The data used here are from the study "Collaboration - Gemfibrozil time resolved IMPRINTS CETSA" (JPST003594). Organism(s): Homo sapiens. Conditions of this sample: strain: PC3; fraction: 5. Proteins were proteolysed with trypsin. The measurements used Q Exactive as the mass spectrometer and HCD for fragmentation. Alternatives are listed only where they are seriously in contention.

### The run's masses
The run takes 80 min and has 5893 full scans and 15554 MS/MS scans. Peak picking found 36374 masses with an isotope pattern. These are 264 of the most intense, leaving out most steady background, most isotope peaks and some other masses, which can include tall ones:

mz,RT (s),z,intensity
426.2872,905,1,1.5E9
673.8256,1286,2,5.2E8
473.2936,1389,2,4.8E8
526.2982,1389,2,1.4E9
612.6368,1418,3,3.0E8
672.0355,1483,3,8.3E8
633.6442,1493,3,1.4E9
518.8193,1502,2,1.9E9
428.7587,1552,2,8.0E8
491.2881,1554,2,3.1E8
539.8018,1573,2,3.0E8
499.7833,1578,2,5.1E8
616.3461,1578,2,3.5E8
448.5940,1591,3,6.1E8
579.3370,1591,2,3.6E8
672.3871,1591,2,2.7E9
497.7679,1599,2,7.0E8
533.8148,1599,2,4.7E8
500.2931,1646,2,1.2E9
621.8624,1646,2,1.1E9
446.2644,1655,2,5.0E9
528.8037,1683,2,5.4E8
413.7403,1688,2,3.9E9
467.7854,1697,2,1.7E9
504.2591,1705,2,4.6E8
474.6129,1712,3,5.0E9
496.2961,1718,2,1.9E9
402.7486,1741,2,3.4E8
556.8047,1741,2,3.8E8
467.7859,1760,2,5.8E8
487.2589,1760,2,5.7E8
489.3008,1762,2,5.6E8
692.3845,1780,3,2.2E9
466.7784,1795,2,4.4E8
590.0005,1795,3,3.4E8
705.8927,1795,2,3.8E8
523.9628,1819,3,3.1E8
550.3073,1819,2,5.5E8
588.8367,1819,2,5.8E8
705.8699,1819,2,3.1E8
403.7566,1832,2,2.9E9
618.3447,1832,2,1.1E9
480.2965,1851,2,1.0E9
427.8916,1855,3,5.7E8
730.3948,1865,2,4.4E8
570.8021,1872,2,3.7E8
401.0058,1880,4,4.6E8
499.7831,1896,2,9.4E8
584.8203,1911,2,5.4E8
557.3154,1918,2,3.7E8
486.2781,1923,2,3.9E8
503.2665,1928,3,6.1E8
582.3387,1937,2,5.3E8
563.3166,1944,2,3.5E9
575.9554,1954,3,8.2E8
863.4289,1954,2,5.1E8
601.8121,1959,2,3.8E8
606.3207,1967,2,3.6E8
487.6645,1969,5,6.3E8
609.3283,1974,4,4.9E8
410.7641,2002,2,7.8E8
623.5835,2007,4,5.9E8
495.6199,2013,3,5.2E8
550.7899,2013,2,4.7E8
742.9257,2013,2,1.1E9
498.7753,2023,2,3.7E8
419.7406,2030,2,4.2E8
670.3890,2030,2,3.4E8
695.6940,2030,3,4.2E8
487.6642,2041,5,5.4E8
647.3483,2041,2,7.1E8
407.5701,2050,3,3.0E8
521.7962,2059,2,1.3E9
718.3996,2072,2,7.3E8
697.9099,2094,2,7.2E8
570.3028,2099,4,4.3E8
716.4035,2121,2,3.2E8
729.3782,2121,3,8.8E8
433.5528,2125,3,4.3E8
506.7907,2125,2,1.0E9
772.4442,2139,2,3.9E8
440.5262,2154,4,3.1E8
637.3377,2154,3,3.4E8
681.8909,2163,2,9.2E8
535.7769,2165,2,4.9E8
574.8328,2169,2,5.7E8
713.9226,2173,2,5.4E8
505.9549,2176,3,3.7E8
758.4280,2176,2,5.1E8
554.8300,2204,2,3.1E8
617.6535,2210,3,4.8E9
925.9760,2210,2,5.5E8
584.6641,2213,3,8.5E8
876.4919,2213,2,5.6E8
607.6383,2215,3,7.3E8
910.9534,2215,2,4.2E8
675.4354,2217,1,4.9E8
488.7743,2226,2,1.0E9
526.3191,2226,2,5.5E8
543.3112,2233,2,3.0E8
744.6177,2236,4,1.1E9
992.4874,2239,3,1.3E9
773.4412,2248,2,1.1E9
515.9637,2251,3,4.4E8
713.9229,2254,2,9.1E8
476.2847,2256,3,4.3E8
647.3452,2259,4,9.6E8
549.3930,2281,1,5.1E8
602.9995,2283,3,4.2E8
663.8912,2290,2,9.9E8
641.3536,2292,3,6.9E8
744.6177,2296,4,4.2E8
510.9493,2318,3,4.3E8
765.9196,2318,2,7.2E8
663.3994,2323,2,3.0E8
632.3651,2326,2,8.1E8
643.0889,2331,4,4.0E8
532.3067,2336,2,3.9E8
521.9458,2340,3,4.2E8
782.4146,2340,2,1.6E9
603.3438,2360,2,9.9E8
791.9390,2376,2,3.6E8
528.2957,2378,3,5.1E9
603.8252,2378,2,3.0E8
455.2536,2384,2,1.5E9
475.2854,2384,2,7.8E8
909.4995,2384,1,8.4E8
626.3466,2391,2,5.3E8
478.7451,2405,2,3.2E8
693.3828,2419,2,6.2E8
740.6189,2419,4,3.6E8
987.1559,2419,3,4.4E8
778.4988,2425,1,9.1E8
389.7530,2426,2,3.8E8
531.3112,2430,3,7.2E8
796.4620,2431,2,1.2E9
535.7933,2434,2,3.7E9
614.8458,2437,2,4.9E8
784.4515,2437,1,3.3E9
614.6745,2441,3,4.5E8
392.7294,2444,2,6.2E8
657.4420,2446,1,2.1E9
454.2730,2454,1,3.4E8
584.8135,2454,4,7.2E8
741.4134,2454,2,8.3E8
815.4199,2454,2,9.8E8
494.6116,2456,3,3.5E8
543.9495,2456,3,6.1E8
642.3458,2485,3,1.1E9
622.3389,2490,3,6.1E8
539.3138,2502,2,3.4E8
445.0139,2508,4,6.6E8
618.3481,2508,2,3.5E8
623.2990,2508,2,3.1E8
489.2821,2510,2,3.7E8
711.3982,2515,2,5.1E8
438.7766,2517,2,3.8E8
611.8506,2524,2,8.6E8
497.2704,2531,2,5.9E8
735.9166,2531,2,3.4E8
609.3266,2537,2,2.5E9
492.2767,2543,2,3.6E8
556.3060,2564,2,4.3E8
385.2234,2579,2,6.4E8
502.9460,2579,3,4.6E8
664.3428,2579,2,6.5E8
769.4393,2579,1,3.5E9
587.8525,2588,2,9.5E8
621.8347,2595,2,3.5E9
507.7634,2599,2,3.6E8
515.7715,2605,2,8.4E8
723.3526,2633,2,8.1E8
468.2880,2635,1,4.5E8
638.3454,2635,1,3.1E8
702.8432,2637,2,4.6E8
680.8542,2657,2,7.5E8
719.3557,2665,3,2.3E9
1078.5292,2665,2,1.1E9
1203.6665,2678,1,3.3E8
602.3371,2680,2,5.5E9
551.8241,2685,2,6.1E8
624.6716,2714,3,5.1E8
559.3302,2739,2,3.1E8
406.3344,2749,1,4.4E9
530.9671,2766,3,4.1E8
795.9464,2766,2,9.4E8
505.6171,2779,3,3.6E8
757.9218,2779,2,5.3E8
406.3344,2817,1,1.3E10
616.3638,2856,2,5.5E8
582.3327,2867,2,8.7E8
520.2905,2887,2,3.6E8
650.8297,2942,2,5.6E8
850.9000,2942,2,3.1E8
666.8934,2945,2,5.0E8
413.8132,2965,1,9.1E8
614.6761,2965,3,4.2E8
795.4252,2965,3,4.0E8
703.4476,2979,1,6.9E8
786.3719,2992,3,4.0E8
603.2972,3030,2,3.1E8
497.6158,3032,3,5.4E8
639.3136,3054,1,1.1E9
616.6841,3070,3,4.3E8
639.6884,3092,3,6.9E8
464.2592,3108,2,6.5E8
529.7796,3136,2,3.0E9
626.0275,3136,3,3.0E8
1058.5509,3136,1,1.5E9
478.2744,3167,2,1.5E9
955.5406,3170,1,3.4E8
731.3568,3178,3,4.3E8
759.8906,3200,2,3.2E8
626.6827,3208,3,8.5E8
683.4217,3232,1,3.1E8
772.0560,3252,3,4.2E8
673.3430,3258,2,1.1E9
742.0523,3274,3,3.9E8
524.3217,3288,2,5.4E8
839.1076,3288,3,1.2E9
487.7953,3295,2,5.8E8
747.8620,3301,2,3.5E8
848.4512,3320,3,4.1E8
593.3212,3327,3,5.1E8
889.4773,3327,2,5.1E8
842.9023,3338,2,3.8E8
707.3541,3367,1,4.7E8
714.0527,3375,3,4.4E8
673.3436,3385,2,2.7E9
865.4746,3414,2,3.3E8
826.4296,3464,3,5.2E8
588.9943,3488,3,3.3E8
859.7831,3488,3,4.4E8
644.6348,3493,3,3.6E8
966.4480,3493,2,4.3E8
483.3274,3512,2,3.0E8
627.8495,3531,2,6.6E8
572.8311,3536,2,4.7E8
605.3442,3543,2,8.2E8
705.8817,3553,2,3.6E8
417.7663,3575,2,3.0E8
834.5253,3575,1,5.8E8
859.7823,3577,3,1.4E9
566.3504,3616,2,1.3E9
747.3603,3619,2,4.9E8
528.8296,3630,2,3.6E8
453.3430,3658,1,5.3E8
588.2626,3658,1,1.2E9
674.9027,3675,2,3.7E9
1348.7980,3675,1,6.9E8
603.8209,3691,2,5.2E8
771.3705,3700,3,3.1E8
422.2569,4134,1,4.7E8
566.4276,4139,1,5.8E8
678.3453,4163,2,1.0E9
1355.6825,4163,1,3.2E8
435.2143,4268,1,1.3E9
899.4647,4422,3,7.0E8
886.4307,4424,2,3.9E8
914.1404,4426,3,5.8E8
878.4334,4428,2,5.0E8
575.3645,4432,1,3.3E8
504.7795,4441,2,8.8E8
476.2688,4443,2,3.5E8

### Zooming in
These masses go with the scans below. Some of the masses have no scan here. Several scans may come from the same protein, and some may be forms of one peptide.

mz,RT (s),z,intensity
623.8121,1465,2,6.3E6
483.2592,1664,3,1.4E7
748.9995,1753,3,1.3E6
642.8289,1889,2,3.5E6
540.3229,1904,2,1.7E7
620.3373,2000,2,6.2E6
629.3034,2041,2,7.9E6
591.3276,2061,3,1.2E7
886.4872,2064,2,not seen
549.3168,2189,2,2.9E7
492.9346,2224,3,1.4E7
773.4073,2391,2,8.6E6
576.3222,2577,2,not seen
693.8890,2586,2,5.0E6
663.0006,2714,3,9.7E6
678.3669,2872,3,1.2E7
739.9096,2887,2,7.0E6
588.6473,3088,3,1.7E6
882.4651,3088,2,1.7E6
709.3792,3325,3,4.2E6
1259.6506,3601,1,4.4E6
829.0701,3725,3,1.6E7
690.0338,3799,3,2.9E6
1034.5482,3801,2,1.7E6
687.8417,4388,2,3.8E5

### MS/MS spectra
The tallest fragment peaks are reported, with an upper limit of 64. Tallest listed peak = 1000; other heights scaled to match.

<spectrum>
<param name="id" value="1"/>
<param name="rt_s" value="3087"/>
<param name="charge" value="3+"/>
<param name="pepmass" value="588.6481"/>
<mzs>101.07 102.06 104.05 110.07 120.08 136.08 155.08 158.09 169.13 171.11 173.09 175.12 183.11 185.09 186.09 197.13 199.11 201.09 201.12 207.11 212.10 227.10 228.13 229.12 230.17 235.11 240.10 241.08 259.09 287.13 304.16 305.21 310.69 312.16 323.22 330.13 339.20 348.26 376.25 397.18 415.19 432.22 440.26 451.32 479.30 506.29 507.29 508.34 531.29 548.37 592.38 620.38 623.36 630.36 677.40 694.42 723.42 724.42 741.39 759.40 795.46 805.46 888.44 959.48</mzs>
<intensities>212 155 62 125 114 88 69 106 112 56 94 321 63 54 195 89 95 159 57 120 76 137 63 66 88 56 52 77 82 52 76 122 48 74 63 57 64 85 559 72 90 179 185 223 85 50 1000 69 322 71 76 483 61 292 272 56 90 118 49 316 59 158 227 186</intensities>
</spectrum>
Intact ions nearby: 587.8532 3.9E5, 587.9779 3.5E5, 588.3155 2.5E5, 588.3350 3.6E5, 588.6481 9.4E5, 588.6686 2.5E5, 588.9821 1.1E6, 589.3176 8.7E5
Top candidate: (tmtpro)-AMLGQAEEVVQER (confidence 99%)
Protein: T-complex protein 1 subunit alpha (TCP1, P17987)
Interpreted peaks: 101.07 [immonium Q], 102.06 [immonium E], 104.05 [immonium M], 158.09 [y1-NH3], 171.11 [int. LG], 173.09 [int. AE-CO], 175.12 [y1], 186.09 [int. GQ], 201.09 [int. AE], 201.12 [int. EV-CO], 228.13 [int. VQ], 229.12 [int. EV], 241.08 [int. EE-H2O], 259.09 [int. EE], 287.13 [y2-NH3], 304.16 [y2], 305.21 [intact tag], 330.13 [int. AEE], 348.26 [a1], 376.25 [b1], 415.19 [y3-NH3], 432.22 [y3], 479.30 [a2], 507.29 [b2], 531.29 [y4], 592.38 [a3], 620.38 [b3], 630.36 [y5], 677.40 [b4], 741.39 [y6-H2O], 759.40 [y6], 805.46 [b5], 888.44 [y7], 959.48 [y8]

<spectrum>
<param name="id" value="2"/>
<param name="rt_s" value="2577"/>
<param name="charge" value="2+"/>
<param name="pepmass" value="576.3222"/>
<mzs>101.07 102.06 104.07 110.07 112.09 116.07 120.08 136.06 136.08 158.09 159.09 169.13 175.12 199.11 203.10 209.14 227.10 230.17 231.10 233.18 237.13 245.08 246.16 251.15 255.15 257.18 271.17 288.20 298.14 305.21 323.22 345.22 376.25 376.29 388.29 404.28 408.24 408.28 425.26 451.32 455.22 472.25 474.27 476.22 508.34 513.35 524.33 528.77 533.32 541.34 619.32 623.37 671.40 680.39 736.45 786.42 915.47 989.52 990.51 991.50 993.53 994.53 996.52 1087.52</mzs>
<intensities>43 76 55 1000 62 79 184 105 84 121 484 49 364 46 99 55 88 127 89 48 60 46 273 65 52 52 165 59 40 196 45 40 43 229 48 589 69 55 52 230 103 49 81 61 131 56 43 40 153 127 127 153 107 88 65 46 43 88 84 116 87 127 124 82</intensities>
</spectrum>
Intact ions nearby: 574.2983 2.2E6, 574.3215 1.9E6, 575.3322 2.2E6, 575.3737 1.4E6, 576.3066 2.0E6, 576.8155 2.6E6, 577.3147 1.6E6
Top candidate: (tmtpro)-VEFPEAR (confidence 90%)
Protein: BTB/POZ domain-containing adapter for CUL3-mediated RhoA degradation protein 1 (KCTD13, Q8WZ19) (or a close relative)
Interpreted peaks: 102.06 [immonium E], 112.09 [immonium R-NH3], 120.08 [immonium F], 158.09 [y1-NH3], 175.12 [y1], 246.16 [y2], 298.14 [int. PEA], 305.21 [intact tag], 376.29 [a1], 404.28 [b1], 455.22 [y4-NH3], 472.25 [y4], 533.32 [b2], 619.32 [y5], 680.39 [b3]

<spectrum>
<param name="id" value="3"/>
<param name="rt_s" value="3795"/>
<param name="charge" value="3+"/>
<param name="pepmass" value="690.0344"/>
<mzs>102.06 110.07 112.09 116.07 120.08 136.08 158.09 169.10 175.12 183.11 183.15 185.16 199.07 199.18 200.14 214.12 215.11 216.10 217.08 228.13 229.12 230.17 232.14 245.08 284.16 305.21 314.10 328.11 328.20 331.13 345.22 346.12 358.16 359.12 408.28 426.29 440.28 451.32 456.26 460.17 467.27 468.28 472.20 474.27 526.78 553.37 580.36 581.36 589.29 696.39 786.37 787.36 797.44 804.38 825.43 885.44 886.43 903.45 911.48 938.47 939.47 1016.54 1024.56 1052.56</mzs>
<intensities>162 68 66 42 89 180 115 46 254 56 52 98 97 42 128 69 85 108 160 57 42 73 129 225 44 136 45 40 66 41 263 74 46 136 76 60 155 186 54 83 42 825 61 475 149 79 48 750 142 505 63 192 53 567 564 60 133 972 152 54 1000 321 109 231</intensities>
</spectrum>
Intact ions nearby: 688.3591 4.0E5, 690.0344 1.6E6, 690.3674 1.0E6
Top candidate: (tmtpro)-YIN(deam)ENLIVNTDELGR (confidence 99%)
Protein: T-complex protein 1 subunit alpha (TCP1, P17987)
Interpreted peaks: 102.06 [immonium E], 112.09 [immonium R-NH3], 136.08 [immonium Y], 158.09 [y1-NH3], 175.12 [y1], 199.07 [int. TD-H2O], 200.14 [int. NL-CO], 214.12 [int. VN], 215.11 [y2-NH3], 216.10 [int. NT], 217.08 [int. TD], 228.13 [int. NL], 229.12 [int. IN(deam)], 232.14 [y2], 245.08 [int. N(deam)E], 305.21 [intact tag], 328.11 [int. TDE-H2O], 328.20 [y3-NH3], 331.13 [int. NTD], 345.22 [y3], 346.12 [int. TDE], 358.16 [int. IN(deam)E], 359.12 [int. N(deam)EN], 440.28 [a1], 456.26 [y4-H2O], 460.17 [int. NTDE], 468.28 [b1], 472.20 [int. IN(deam)EN], 474.27 [y4], 553.37 [a2], 581.36 [b2], 589.29 [y5], 696.39 [b3], 786.37 [y7-H2O], 787.36 [y7-NH3], 797.44 [a4], 804.38 [y7], 825.43 [b4], 885.44 [y8-H2O], 886.43 [y8-NH3], 903.45 [y8], 911.48 [a5], 939.47 [b5], 1016.54 [y9], 1024.56 [a6], 1052.56 [b6]

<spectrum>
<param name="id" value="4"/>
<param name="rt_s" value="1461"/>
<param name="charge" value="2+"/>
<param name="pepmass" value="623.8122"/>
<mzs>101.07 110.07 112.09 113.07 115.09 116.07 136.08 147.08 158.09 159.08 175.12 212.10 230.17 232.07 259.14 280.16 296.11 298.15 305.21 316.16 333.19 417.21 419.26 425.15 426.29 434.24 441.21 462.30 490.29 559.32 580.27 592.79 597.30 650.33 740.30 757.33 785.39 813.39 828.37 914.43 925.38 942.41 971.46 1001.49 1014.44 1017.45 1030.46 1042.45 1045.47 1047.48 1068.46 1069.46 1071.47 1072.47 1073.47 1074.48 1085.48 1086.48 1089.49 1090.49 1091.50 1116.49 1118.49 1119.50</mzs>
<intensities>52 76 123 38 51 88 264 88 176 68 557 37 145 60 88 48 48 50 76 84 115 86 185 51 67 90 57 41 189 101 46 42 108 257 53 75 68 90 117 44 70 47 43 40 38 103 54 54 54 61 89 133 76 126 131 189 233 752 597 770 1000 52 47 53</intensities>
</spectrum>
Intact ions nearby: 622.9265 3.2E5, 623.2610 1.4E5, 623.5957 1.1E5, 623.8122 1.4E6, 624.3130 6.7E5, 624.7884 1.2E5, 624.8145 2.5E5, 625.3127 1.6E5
Top candidate: (tmtpro)-NAC(cam)YTGTR (confidence 99%)
Protein: Plexin-B2 (PLXNB2, O15031)
Interpreted peaks: 112.09 [immonium R-NH3], 136.08 [immonium Y], 158.09 [y1-NH3], 175.12 [y1], 259.14 [y2-NH3], 305.21 [intact tag], 316.16 [y3-NH3], 333.19 [y3], 417.21 [y4-NH3], 419.26 [b1], 425.15 [int. C(cam)YT], 434.24 [y4], 462.30 [a2], 490.29 [b2], 580.27 [y5-NH3], 597.30 [y5], 650.33 [b3], 740.30 [y6-NH3], 757.33 [y6], 785.39 [a4], 813.39 [b4], 828.37 [y7], 914.43 [b5], 971.46 [b6]

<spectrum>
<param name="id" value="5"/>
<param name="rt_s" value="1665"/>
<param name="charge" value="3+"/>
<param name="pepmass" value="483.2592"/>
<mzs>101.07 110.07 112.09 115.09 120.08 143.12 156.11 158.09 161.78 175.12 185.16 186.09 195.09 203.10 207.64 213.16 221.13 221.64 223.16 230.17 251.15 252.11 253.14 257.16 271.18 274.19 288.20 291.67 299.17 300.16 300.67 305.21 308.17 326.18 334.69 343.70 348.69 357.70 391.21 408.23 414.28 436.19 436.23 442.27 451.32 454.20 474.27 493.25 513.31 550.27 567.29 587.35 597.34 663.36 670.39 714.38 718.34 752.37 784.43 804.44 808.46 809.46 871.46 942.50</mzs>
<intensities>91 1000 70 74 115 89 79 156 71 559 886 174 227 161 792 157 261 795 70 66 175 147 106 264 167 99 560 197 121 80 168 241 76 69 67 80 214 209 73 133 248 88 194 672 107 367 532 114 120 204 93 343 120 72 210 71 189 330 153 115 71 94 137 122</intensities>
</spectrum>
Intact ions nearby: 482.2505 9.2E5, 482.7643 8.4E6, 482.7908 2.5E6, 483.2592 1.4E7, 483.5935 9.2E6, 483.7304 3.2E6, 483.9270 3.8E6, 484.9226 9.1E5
Top candidate: (tmtpro)-HASNM(ox)LGELR (confidence 99%)
Protein: Vacuolar protein sorting-associated protein 35 (VPS35, Q96QK1)
Interpreted peaks: 110.07 [immonium H], 112.09 [immonium R-NH3], 158.09 [y1-NH3], 175.12 [y1], 221.64 [b1 2+], 257.16 [b2 2+], 271.18 [y2-NH3], 288.20 [y2], 291.67 [b3-H2O 2+], 300.16 [int. LGE], 300.67 [b3 2+], 305.21 [intact tag], 348.69 [b4-H2O 2+], 357.70 [b4 2+], 414.28 [a1], 442.27 [b1], 474.27 [y4], 513.31 [b2], 587.35 [y5], 670.39 [y6-CH4SO], 714.38 [b4], 784.43 [y7-CH4SO], 871.46 [y8-CH4SO], 942.50 [y9-CH4SO]

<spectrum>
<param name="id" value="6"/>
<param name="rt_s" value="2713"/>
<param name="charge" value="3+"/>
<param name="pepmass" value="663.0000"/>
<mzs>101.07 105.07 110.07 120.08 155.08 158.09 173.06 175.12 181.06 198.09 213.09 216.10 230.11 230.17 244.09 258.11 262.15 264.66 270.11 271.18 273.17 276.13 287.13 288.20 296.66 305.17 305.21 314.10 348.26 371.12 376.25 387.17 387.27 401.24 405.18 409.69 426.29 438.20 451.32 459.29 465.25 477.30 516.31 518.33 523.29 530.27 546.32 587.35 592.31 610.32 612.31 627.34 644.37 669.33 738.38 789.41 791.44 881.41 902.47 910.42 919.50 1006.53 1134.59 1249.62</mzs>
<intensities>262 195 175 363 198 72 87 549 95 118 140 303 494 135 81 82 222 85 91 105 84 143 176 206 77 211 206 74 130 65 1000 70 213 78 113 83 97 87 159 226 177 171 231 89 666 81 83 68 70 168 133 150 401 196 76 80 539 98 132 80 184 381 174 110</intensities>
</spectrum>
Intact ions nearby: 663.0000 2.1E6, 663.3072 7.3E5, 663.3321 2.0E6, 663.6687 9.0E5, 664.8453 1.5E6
Top candidate: (tmtpro)-AM(ox)SQDGASQFQEVIR (confidence 99%)
Protein: UTP--glucose-1-phosphate uridylyltransferase (UGP2, Q16851)
Interpreted peaks: 101.07 [immonium Q], 120.08 [immonium F], 158.09 [y1-NH3], 173.06 [int. DG], 175.12 [y1], 198.09 [int. SQ-H2O], 216.10 [int. SQ], 230.11 [int. QE-CO], 244.09 [int. QD], 258.11 [int. QE], 271.18 [y2-NH3], 276.13 [int. QF], 287.13 [int. ASQ], 288.20 [y2], 305.21 [intact tag], 348.26 [a1], 376.25 [b1], 387.17 [int. FQE-H2O], 387.27 [y3], 405.18 [int. FQE], 459.29 [b2-CH4SO], 516.31 [y4], 523.29 [b2], 546.32 [b3-CH4SO], 592.31 [b3-H2O], 610.32 [b3], 627.34 [y5-NH3], 644.37 [y5], 738.38 [b4], 789.41 [b5-CH4SO], 791.44 [y6], 902.47 [y7-NH3], 910.42 [b6], 919.50 [y7], 1006.53 [y8], 1134.59 [y10], 1249.62 [y11]

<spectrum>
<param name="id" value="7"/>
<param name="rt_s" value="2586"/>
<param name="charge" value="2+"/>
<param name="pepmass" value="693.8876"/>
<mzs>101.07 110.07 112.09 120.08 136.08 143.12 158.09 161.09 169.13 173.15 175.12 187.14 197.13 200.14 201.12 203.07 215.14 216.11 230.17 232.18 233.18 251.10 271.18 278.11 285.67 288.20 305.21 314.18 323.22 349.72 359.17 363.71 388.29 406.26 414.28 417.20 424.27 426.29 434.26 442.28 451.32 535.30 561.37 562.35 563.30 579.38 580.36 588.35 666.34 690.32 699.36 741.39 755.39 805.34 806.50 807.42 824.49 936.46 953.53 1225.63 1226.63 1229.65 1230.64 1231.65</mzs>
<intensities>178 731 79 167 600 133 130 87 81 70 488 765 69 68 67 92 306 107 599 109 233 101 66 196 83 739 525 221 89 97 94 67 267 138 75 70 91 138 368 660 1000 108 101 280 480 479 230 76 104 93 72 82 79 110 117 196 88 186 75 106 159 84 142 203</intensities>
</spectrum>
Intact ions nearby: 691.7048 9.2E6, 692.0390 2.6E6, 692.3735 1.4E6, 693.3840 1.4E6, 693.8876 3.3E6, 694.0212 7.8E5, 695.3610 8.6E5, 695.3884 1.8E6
Top candidate: unknown

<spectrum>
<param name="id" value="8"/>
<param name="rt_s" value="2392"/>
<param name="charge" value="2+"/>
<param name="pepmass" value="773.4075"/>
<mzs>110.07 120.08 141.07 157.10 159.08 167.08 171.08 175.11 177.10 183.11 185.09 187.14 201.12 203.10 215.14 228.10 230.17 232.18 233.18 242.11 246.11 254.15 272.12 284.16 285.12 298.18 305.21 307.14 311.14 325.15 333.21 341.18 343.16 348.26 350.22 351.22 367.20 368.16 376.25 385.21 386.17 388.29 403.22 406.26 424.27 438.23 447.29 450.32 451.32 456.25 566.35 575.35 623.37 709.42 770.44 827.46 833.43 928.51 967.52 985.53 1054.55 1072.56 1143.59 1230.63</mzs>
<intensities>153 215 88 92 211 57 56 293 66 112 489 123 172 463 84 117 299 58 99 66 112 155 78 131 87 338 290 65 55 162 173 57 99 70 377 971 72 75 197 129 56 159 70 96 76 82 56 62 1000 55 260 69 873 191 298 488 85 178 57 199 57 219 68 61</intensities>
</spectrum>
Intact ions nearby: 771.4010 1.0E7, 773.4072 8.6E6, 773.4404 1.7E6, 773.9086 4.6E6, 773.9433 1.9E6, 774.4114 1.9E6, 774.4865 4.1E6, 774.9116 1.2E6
Top candidate: TTLSASGTGFGDK(tmtpro) (confidence 99%)
Protein: Nuclear pore complex protein Nup153 (NUP153, P49790)
Interpreted peaks: 120.08 [immonium F], 141.07 [int. SA-H2O], 159.08 [int. SA], 175.11 [a2], 183.11 [int. LS-H2O], 185.09 [b2-H2O], 187.14 [int. TL-CO], 201.12 [int. LS], 203.10 [b2], 215.14 [int. TL], 228.10 [int. SAS-H2O], 246.11 [int. SAS], 298.18 [b3-H2O], 305.21 [intact tag], 385.21 [b4-H2O], 403.22 [b4], 451.32 [y1], 456.25 [b5-H2O], 566.35 [y2], 623.37 [y3], 770.44 [y4], 827.46 [y5], 928.51 [y6], 967.52 [y7-H2O], 985.53 [y7], 1054.55 [y8-H2O], 1072.56 [y8], 1143.59 [y9], 1230.63 [y10]

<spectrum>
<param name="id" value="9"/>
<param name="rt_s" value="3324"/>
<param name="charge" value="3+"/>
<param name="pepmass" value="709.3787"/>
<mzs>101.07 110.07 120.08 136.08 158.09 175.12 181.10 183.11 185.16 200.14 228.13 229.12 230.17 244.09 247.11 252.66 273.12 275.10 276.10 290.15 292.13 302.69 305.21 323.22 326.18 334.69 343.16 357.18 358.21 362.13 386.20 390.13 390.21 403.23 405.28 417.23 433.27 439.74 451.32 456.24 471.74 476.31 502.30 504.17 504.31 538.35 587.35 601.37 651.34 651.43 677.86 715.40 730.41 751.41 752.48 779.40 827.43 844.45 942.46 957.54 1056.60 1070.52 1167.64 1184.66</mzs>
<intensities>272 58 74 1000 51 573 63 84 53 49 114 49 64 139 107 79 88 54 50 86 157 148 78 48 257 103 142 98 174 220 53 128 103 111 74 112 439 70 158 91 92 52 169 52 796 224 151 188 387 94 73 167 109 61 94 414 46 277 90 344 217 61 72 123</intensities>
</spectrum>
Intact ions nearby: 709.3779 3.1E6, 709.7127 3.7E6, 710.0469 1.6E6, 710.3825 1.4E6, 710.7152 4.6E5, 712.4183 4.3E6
Top candidate: (tmtpro)-QAM(ox)QYQVLNEVVIDR (confidence 99%)
Protein: NAD kinase (NADK, O95544)
Interpreted peaks: 101.07 [immonium Q], 136.08 [immonium Y], 158.09 [y1-NH3], 175.12 [y1], 200.14 [int. QV-CO], 228.13 [int. QV], 229.12 [int. EV], 244.09 [int. NE], 273.12 [y2-NH3], 276.10 [int. M(ox)Q], 290.15 [y2], 292.13 [int. QY], 305.21 [intact tag], 343.16 [int. NEV], 357.18 [int. LNE], 386.20 [y3-NH3], 403.23 [y3], 405.28 [a1], 433.27 [b1], 456.24 [int. VLNE], 476.31 [a2], 502.30 [y4], 504.31 [b2], 587.35 [b3-CH4SO], 601.37 [y5], 651.34 [b3], 715.40 [b4-CH4SO], 730.41 [y6], 751.41 [a4], 779.40 [b4], 827.43 [y7-NH3], 844.45 [y7], 942.46 [b5], 957.54 [y8], 1056.60 [y9], 1070.52 [b6], 1167.64 [y10-NH3], 1184.66 [y10]

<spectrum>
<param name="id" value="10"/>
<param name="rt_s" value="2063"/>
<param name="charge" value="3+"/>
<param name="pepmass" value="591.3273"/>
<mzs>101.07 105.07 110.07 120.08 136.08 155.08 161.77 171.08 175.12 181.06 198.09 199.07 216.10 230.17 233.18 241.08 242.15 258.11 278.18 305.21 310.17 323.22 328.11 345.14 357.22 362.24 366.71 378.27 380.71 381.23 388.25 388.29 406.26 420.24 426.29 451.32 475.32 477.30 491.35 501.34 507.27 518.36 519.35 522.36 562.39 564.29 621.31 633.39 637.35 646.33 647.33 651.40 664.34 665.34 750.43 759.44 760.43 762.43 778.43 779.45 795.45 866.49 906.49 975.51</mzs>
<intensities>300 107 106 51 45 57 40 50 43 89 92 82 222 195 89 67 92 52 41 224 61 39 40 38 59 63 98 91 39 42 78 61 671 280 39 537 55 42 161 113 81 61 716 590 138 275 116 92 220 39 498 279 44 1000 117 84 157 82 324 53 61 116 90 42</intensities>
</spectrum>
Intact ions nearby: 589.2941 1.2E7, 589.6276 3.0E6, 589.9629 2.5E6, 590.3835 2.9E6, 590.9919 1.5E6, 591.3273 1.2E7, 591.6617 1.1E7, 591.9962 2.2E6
Top candidate: (tmtpro)-DSGTLQSQEAK(tmtpro) (confidence 99%)
Protein: WASH complex subunit 2A (WASHC2A, Q641Q2) (or a close relative)
Interpreted peaks: 101.07 [immonium Q], 198.09 [int. QS-H2O], 216.10 [int. QS], 242.15 [int. LQ], 258.11 [int. QE], 305.21 [intact tag], 345.14 [int. SQE], 381.23 [y4-H2O 2+], 420.24 [b1], 451.32 [y1], 507.27 [b2], 522.36 [y2], 564.29 [b3], 633.39 [y3-H2O], 637.35 [a4], 647.33 [b4-H2O], 651.40 [y3], 665.34 [b4], 750.43 [a5], 762.43 [y4-NH3], 778.43 [b5], 866.49 [y5], 906.49 [b6], 975.51 [b7-H2O]

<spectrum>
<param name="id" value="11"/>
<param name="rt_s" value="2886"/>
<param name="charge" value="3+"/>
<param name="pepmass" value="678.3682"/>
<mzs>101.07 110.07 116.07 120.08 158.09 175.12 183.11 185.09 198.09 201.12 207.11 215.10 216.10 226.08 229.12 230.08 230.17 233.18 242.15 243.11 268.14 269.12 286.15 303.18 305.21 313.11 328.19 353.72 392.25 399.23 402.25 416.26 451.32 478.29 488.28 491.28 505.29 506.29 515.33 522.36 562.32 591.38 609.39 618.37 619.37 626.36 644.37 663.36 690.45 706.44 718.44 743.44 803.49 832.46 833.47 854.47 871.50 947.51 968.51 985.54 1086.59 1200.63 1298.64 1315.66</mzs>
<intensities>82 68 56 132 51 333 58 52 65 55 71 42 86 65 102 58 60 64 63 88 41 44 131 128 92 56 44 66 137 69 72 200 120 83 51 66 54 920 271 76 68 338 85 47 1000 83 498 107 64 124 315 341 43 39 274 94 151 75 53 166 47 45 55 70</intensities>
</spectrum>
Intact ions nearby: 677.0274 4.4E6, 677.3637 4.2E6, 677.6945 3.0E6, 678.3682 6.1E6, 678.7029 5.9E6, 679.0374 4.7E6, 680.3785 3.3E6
Top candidate: (tmtpro)-SNLVDNTNQVEVLQR (confidence 99%)
Protein: ATP-dependent RNA helicase DDX19A (DDX19A, Q9NUU7) (or a close relative)
Interpreted peaks: 101.07 [immonium Q], 158.09 [y1-NH3], 175.12 [y1], 198.09 [int. NT-H2O], 201.12 [int. VE-CO], 215.10 [int. VD], 216.10 [int. NT], 229.12 [int. VE], 230.08 [int. DN], 242.15 [int. LQ], 243.11 [int. NQ], 286.15 [y2-NH3], 303.18 [y2], 305.21 [intact tag], 328.19 [int. LVD], 392.25 [b1], 399.23 [y3-NH3], 416.26 [y3], 478.29 [a2], 488.28 [b2-H2O], 506.29 [b2], 515.33 [y4], 591.38 [a3], 619.37 [b3], 626.36 [y5-H2O], 644.37 [y5], 690.45 [a4], 718.44 [b4], 743.44 [y6], 833.47 [b5], 854.47 [y7-NH3], 871.50 [y7], 947.51 [b6], 968.51 [y8-NH3], 985.54 [y8], 1086.59 [y9], 1200.63 [y10], 1298.64 [y11-NH3], 1315.66 [y11]
Probable second peptide in the scan: (tmtpro)-GEATVSFDDPPSAK(tmtpro), 3+, precursor 677.03. Ions: 451.32 [y1], 491.28 [b2], 522.36 [y2], 562.32 [b3], 609.39 [y3], 663.36 [b4], 706.44 [y4], 803.49 [y5]

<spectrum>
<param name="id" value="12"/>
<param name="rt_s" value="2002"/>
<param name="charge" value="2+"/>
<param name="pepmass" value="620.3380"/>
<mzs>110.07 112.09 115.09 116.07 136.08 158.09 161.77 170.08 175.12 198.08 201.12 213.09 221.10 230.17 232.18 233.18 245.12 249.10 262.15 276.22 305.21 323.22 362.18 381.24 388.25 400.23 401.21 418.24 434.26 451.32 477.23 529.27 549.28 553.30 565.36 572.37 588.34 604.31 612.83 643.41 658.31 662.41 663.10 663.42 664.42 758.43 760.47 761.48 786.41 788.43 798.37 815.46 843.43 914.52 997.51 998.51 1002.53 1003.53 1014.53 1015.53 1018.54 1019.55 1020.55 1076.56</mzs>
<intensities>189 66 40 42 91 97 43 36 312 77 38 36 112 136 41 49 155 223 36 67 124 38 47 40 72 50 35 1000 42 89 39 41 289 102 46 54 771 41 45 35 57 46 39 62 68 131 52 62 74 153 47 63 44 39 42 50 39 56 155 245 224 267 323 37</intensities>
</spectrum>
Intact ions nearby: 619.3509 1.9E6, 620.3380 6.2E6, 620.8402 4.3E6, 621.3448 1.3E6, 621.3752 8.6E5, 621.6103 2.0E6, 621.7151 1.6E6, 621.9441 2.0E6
Top candidate: (tmtpro)-M(ox)AEVQVSR (confidence 95%)
Protein: Teneurin-3 (TENM3, Q9P273)
Interpreted peaks: 112.09 [immonium R-NH3], 158.09 [y1-NH3], 175.12 [y1], 245.12 [y2-NH3], 262.15 [y2], 305.21 [intact tag], 588.34 [y5], 788.43 [y7], 815.46 [b5-CH4SO], 914.52 [b6-CH4SO]

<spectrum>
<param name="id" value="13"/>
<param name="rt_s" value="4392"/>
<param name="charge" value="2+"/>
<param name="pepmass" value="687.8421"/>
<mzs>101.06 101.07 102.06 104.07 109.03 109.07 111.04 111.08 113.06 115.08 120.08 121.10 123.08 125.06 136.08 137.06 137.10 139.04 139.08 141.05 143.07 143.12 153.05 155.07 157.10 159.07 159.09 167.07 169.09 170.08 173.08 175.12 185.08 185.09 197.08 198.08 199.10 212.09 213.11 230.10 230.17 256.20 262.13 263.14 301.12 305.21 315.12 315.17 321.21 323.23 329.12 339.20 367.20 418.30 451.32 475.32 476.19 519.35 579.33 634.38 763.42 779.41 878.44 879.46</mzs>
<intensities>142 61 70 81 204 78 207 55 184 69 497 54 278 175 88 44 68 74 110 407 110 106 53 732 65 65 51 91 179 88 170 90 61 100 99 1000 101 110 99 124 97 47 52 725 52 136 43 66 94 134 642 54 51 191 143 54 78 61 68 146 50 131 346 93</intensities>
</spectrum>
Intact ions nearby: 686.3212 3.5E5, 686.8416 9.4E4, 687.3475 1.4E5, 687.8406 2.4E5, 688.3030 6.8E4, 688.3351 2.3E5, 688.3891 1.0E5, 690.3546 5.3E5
Top candidate: (tmtpro)-LTDEDFSPF (confidence 99%)
Protein: WASH complex subunit 2A (WASHC2A, Q641Q2) (or a close relative)
Interpreted peaks: 102.06 [immonium E], 120.08 [immonium F], 263.14 [y2], 305.21 [intact tag], 418.30 [b1], 519.35 [b2], 634.38 [b3], 763.42 [b4], 878.44 [b5]

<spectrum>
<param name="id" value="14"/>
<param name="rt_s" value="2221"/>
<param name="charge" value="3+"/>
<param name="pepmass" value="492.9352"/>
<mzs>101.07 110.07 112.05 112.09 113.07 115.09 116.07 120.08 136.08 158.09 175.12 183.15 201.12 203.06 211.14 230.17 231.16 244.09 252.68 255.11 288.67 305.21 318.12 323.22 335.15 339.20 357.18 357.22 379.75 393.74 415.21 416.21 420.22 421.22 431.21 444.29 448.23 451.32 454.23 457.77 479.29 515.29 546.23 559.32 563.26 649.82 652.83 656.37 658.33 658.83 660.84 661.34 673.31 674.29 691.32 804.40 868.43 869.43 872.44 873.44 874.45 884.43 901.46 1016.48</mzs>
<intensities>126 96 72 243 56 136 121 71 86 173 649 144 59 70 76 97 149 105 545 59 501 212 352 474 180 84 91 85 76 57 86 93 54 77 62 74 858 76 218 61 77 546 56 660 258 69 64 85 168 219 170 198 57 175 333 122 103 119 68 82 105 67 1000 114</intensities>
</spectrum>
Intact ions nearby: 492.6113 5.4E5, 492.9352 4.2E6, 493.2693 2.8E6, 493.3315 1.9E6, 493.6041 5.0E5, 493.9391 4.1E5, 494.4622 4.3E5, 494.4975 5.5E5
Top candidate: (tmtpro)-RDPLQDIC(cam)R (confidence 99%)
Protein: Glucose 1,6-bisphosphate synthase (PGM2L1, Q6PCE3)
Interpreted peaks: 101.07 [immonium Q], 112.09 [immonium R-NH3], 158.09 [y1-NH3], 175.12 [y1], 183.15 [int. PL-CO], 211.14 [int. PL], 231.16 [b1 2+], 244.09 [int. QD], 288.67 [b2 2+], 305.21 [intact tag], 318.12 [y2-NH3], 335.15 [y2], 339.20 [int. PLQ], 357.18 [int. LQD], 393.74 [b4 2+], 431.21 [y3-NH3], 448.23 [y3], 454.23 [int. DPLQ], 457.77 [b5 2+], 515.29 [b6 2+], 546.23 [y4-NH3], 559.32 [b2-NH3], 563.26 [y4], 656.37 [b3-NH3], 673.31 [y5-H2O], 674.29 [y5-NH3], 691.32 [y5], 804.40 [y6], 884.43 [y7-NH3], 901.46 [y7], 1016.48 [y8]

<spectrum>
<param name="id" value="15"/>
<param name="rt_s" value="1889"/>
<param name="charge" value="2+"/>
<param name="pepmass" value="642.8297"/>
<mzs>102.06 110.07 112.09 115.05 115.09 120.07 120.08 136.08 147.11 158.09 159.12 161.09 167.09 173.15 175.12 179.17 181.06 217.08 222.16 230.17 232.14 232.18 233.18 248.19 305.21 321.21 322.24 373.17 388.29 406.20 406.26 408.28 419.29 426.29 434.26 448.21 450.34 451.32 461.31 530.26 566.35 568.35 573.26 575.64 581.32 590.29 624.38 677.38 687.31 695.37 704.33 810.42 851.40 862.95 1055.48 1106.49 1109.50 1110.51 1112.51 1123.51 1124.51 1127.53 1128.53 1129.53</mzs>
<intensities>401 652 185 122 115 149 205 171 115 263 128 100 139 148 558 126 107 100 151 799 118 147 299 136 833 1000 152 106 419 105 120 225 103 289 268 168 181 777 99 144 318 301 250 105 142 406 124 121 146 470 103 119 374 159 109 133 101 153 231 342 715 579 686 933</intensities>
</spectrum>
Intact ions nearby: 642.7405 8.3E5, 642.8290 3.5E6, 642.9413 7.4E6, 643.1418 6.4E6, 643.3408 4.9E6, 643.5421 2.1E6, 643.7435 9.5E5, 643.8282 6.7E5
Top candidate: (tmtpro)-EFNPSSSGR (confidence 99%)
Protein: Syntabulin (SYBU, Q9NX95)
Interpreted peaks: 102.06 [immonium E], 112.09 [immonium R-NH3], 120.08 [immonium F], 158.09 [y1-NH3], 175.12 [y1], 232.14 [y2], 305.21 [intact tag], 406.20 [y4], 406.26 [a1], 434.26 [b1], 573.26 [y6-NH3], 581.32 [b2], 590.29 [y6], 687.31 [y7-NH3], 695.37 [b3], 704.33 [y7], 851.40 [y8]

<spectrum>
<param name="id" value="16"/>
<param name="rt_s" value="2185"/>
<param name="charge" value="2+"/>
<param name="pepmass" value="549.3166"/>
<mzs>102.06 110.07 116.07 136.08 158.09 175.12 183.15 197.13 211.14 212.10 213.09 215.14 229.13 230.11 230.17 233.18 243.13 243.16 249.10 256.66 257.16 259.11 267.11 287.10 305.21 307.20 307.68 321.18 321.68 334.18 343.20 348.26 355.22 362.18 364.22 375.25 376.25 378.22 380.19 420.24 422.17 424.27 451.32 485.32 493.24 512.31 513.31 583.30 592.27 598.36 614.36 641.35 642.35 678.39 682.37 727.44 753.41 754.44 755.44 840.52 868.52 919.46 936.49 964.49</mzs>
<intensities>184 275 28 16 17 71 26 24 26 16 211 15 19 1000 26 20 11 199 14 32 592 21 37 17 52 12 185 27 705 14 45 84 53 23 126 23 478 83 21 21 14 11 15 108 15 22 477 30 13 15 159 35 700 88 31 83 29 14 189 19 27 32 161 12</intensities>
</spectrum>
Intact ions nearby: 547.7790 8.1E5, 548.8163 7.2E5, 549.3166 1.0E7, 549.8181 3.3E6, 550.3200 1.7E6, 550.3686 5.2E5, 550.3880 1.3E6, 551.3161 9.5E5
Top candidate: (tmtpro)-DYVAVAR (confidence 90%)
Protein: DNA-dependent protein kinase catalytic subunit (PRKDC, P78527)
Interpreted peaks: 136.08 [immonium Y], 158.09 [y1-NH3], 175.12 [y1], 229.13 [y2-NH3], 305.21 [intact tag], 420.24 [b1], 583.30 [b2], 678.39 [y6], 682.37 [b3], 753.41 [b4]

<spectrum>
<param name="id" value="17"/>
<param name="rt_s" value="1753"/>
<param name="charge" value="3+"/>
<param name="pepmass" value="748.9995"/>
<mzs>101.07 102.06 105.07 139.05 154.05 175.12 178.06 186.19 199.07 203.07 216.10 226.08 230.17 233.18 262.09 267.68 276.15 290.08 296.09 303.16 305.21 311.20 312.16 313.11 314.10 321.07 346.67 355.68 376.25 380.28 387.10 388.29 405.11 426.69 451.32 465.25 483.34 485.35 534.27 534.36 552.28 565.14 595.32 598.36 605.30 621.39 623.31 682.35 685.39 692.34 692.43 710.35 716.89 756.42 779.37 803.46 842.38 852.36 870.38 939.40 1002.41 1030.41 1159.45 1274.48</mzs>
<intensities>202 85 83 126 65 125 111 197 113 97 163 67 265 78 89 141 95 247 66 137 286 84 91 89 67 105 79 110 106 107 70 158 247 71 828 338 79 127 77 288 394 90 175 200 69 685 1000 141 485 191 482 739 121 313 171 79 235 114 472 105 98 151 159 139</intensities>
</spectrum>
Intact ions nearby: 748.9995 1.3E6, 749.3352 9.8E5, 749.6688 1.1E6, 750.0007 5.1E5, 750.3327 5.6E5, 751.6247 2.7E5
Top candidate: (tmtpro)-C(cam)SASC(cam)C(cam)EDSQASM(ox)K(tmtpro) (confidence 99%)
Protein: Protein FAM136A (FAM136A, Q96C01)
Interpreted peaks: 101.07 [immonium Q], 102.06 [immonium E], 203.07 [int. DS], 216.10 [int. SQ], 262.09 [int. C(cam)E-CO], 290.08 [int. C(cam)E], 305.21 [intact tag], 321.07 [int. C(cam)C(cam)], 387.10 [int. C(cam)ED-H2O], 405.11 [int. C(cam)ED], 451.32 [y1], 465.25 [b1], 534.27 [b2-H2O], 534.36 [y2-CH4SO], 552.28 [b2], 565.14 [int. C(cam)C(cam)ED], 595.32 [a3], 598.36 [y2], 605.30 [b3-H2O], 621.39 [y3-CH4SO], 623.31 [b3], 682.35 [a4], 685.39 [y3], 692.34 [b4-H2O], 692.43 [y4-CH4SO], 710.35 [b4], 756.42 [y4], 842.38 [a5], 852.36 [b5-H2O], 870.38 [b5], 1002.41 [a6], 1030.41 [b6], 1159.45 [b7], 1274.48 [b8]

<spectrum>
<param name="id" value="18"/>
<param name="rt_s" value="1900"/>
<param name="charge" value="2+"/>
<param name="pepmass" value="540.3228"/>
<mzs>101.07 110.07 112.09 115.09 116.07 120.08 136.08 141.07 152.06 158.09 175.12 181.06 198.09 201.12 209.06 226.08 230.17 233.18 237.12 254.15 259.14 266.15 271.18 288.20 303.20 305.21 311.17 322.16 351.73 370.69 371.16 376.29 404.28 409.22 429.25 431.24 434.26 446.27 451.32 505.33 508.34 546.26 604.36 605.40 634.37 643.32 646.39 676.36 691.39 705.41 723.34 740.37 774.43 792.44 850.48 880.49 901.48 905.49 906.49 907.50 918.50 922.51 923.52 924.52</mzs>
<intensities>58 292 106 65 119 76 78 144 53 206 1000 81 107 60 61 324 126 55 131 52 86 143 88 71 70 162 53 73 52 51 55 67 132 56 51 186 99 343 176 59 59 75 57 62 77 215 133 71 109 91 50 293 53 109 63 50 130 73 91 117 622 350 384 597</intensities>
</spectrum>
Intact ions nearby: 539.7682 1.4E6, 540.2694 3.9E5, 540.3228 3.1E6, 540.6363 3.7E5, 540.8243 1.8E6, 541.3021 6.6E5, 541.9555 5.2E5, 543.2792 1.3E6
Top candidate: (tmtpro)-VTEGTIR (confidence 98%)
Protein: Band 4.1-like protein 2 (EPB41L2, O43491)
Interpreted peaks: 112.09 [immonium R-NH3], 158.09 [y1-NH3], 175.12 [y1], 271.18 [y2-NH3], 288.20 [y2], 305.21 [intact tag], 376.29 [a1], 404.28 [b1], 429.25 [y4-NH3], 446.27 [y4], 505.33 [b2], 634.37 [b3], 676.36 [y6], 691.39 [b4], 774.43 [b5-H2O], 792.44 [b5]

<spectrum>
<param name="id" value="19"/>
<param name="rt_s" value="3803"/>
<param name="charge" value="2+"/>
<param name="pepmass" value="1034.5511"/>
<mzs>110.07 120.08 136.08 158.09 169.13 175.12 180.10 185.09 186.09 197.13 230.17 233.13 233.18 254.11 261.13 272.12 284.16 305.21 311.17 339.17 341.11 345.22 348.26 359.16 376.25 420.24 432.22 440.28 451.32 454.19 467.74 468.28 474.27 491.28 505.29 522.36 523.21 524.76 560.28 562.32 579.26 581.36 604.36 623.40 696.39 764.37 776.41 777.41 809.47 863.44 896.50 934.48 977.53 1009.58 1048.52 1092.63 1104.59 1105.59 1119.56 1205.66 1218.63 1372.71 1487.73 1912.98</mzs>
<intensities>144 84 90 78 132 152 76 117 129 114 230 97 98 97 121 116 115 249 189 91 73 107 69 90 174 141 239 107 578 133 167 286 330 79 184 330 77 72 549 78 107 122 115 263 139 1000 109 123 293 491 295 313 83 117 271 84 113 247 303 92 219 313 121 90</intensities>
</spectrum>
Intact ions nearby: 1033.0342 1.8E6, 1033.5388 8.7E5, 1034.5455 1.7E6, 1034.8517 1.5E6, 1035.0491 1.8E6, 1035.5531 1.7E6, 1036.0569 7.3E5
The same neutral mass as scan 3, at another charge and at about the same time. Recurring here: that scan's b1, b2, b3, y1, y3 and y4.
Top candidate: (tmtpro)-YIN(deam)ENLIVNTDELGR (confidence 65%) / anything else (confidence 35%)
Protein: T-complex protein 1 subunit alpha (TCP1, P17987), if the peptide is right
Interpreted peaks: 136.08 [immonium Y], 158.09 [y1-NH3], 175.12 [y1], 305.21 [intact tag], 345.22 [y3], 440.28 [a1], 468.28 [b1], 474.27 [y4], 581.36 [b2], 696.39 [b3], 1372.71 [y12], 1487.73 [y13]

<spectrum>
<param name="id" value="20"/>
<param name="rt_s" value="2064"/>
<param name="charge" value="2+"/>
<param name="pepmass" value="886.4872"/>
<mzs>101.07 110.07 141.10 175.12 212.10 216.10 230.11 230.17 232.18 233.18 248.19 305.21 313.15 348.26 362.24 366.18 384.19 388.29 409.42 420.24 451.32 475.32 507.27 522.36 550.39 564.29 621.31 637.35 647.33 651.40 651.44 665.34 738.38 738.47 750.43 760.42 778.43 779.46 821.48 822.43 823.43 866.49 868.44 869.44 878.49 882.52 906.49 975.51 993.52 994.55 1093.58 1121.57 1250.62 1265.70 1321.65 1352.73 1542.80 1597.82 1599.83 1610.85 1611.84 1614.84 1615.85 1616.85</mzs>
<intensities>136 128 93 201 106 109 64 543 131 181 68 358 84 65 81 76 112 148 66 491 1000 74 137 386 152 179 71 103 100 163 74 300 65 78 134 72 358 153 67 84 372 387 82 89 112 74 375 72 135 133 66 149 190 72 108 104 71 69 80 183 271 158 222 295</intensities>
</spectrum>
Same neutral mass as scan 10, in a different charge state and at about the same time. The peaks in common include scan 10's b3, b4, b5, b6, y1, y2, y3 and y5.
Top candidate: (tmtpro)-DSGTLQSQEAK(tmtpro) (confidence 99%)
Protein: WASH complex subunit 2A (WASHC2A, Q641Q2) (or a close relative)
Interpreted peaks: 101.07 [immonium Q], 216.10 [int. QS], 305.21 [intact tag], 420.24 [b1], 451.32 [y1], 507.27 [b2], 522.36 [y2], 564.29 [b3], 637.35 [a4], 647.33 [b4-H2O], 651.40 [y3], 665.34 [b4], 750.43 [a5], 760.42 [b5-H2O], 778.43 [b5], 779.46 [y4], 866.49 [y5], 878.49 [a6], 906.49 [b6], 975.51 [b7-H2O], 993.52 [b7], 994.55 [y6], 1093.58 [a8], 1121.57 [b8], 1250.62 [b9], 1265.70 [y9], 1321.65 [b10], 1352.73 [y10]

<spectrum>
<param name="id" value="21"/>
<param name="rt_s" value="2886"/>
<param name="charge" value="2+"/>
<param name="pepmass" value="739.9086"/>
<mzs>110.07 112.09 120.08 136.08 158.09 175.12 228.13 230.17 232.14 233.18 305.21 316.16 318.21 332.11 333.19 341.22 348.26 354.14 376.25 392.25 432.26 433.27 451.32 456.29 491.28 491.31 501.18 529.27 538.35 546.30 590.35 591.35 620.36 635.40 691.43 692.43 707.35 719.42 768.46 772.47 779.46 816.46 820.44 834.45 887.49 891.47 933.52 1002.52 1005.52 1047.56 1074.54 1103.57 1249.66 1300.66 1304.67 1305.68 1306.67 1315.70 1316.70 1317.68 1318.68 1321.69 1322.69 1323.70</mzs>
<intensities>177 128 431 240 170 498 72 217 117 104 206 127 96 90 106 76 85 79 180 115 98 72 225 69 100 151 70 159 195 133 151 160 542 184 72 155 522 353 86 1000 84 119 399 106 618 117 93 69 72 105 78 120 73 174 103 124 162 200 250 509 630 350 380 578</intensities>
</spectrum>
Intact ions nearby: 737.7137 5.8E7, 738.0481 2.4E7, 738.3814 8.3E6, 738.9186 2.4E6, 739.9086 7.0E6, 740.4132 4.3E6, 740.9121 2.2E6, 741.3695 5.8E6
Top candidate: (tmtpro)-ATDDLINVTGR (confidence 99%)
Protein: Lariat debranching enzyme (DBR1, Q9UK59)
Interpreted peaks: 112.09 [immonium R-NH3], 158.09 [y1-NH3], 175.12 [y1], 232.14 [y2], 305.21 [intact tag], 316.16 [y3-NH3], 332.11 [int. TDD], 333.19 [y3], 341.22 [int. LIN], 348.26 [a1], 376.25 [b1], 432.26 [y4], 529.27 [y5-NH3], 546.30 [y5], 707.35 [b4], 772.47 [y7], 820.44 [b5], 887.49 [y8], 933.52 [b6], 1002.52 [y9], 1047.56 [b7], 1103.57 [y10]

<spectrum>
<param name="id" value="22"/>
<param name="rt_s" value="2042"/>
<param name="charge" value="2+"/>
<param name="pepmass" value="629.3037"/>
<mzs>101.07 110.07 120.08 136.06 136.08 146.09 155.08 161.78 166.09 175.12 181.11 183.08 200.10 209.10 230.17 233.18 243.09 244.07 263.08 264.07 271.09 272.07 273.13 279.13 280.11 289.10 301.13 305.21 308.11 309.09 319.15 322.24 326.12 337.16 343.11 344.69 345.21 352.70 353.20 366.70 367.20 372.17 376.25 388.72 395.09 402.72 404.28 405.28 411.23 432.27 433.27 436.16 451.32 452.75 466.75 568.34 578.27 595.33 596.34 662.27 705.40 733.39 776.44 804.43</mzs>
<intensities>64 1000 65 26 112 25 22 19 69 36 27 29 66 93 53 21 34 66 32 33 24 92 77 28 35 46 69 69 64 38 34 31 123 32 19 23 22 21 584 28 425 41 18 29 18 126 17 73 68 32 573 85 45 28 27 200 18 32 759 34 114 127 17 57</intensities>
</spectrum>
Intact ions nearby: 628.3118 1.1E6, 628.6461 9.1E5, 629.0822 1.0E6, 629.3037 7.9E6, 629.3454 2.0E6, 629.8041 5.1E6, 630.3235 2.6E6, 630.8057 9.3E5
Top candidate: (tmtpro)-QYHAQC(cam)F (confidence 98%)
Protein: Filamin-binding LIM protein 1 (FBLIM1, Q8WUP2)
Interpreted peaks: 101.07 [immonium Q], 110.07 [immonium H], 120.08 [immonium F], 136.08 [immonium Y], 166.09 [y1], 181.11 [int. HA-CO], 200.10 [int. AQ], 209.10 [int. HA], 273.13 [int. YH-CO], 289.10 [int. QC(cam)], 301.13 [int. YH], 305.21 [intact tag], 308.11 [y2-H2O], 326.12 [y2], 337.16 [int. HAQ], 372.17 [int. YHA], 402.72 [b4 2+], 405.28 [a1], 433.27 [b1], 436.16 [y3-H2O], 466.75 [b5 2+], 568.34 [a2], 596.34 [b2], 662.27 [y5], 705.40 [a3], 733.39 [b3], 776.44 [a4], 804.43 [b4]

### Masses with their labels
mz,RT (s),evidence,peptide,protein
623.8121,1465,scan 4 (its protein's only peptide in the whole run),(tmtpro)-NAC(cam)YTGTR,PLXNB2 (rests on one peptide)
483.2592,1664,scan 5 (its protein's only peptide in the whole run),(tmtpro)-HASNM(ox)LGELR,VPS35 (rests on one peptide)
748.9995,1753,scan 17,(tmtpro)-C(cam)SASC(cam)C(cam)EDSQASM(ox)K(tmtpro),FAM136A
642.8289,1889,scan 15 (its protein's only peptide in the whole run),(tmtpro)-EFNPSSSGR,SYBU (rests on one peptide)
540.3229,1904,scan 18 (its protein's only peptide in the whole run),(tmtpro)-VTEGTIR,EPB41L2 (rests on one peptide)
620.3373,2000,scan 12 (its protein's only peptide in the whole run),(tmtpro)-M(ox)AEVQVSR,TENM3 (rests on one peptide)
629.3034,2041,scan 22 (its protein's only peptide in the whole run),(tmtpro)-QYHAQC(cam)F,FBLIM1 (rests on one peptide)
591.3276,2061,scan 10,(tmtpro)-DSGTLQSQEAK(tmtpro),WASHC2A (or a close relative)
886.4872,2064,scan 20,(tmtpro)-DSGTLQSQEAK(tmtpro),WASHC2A (or a close relative)
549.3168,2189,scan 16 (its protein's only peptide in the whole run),(tmtpro)-DYVAVAR,PRKDC (rests on one peptide)
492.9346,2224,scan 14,(tmtpro)-RDPLQDIC(cam)R,PGM2L1
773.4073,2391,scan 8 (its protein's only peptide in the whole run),TTLSASGTGFGDK(tmtpro),NUP153 (rests on one peptide)
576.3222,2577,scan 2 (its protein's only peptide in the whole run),(tmtpro)-VEFPEAR,KCTD13 (or a close relative) (rests on one peptide)
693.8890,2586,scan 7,no label,-
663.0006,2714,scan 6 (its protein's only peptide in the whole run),(tmtpro)-AM(ox)SQDGASQFQEVIR,UGP2 (rests on one peptide)
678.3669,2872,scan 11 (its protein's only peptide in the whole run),(tmtpro)-SNLVDNTNQVEVLQR,DDX19A (or a close relative) (rests on one peptide)
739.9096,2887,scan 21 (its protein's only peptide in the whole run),(tmtpro)-ATDDLINVTGR,DBR1 (rests on one peptide)
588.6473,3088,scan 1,(tmtpro)-AMLGQAEEVVQER,TCP1
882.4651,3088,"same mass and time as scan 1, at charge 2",(tmtpro)-AMLGQAEEVVQER,TCP1
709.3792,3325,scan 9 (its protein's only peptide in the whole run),(tmtpro)-QAM(ox)QYQVLNEVVIDR,NADK (rests on one peptide)
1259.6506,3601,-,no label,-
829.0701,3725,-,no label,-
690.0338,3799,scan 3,(tmtpro)-YIN(deam)ENLIVNTDELGR,TCP1
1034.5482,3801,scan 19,(tmtpro)-YIN(deam)ENLIVNTDELGR (uncertain),"TCP1, if the peptide is right"
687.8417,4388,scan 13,(tmtpro)-LTDEDFSPF,WASHC2A (or a close relative)

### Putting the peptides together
- Scans 1 and 3: 2 peptides of T-complex protein 1 subunit alpha (TCP1, P17987). These scans cover residues 131-145 and 343-355 of its 556 residues. Scan 19 may belong here too.
- Scans 10, 13 and 20: 2 peptides of WASH complex subunit 2A (WASHC2A, Q641Q2). These scans cover residues 346-354 and 647-657 of its 1341 residues. Each could also come from a close relative.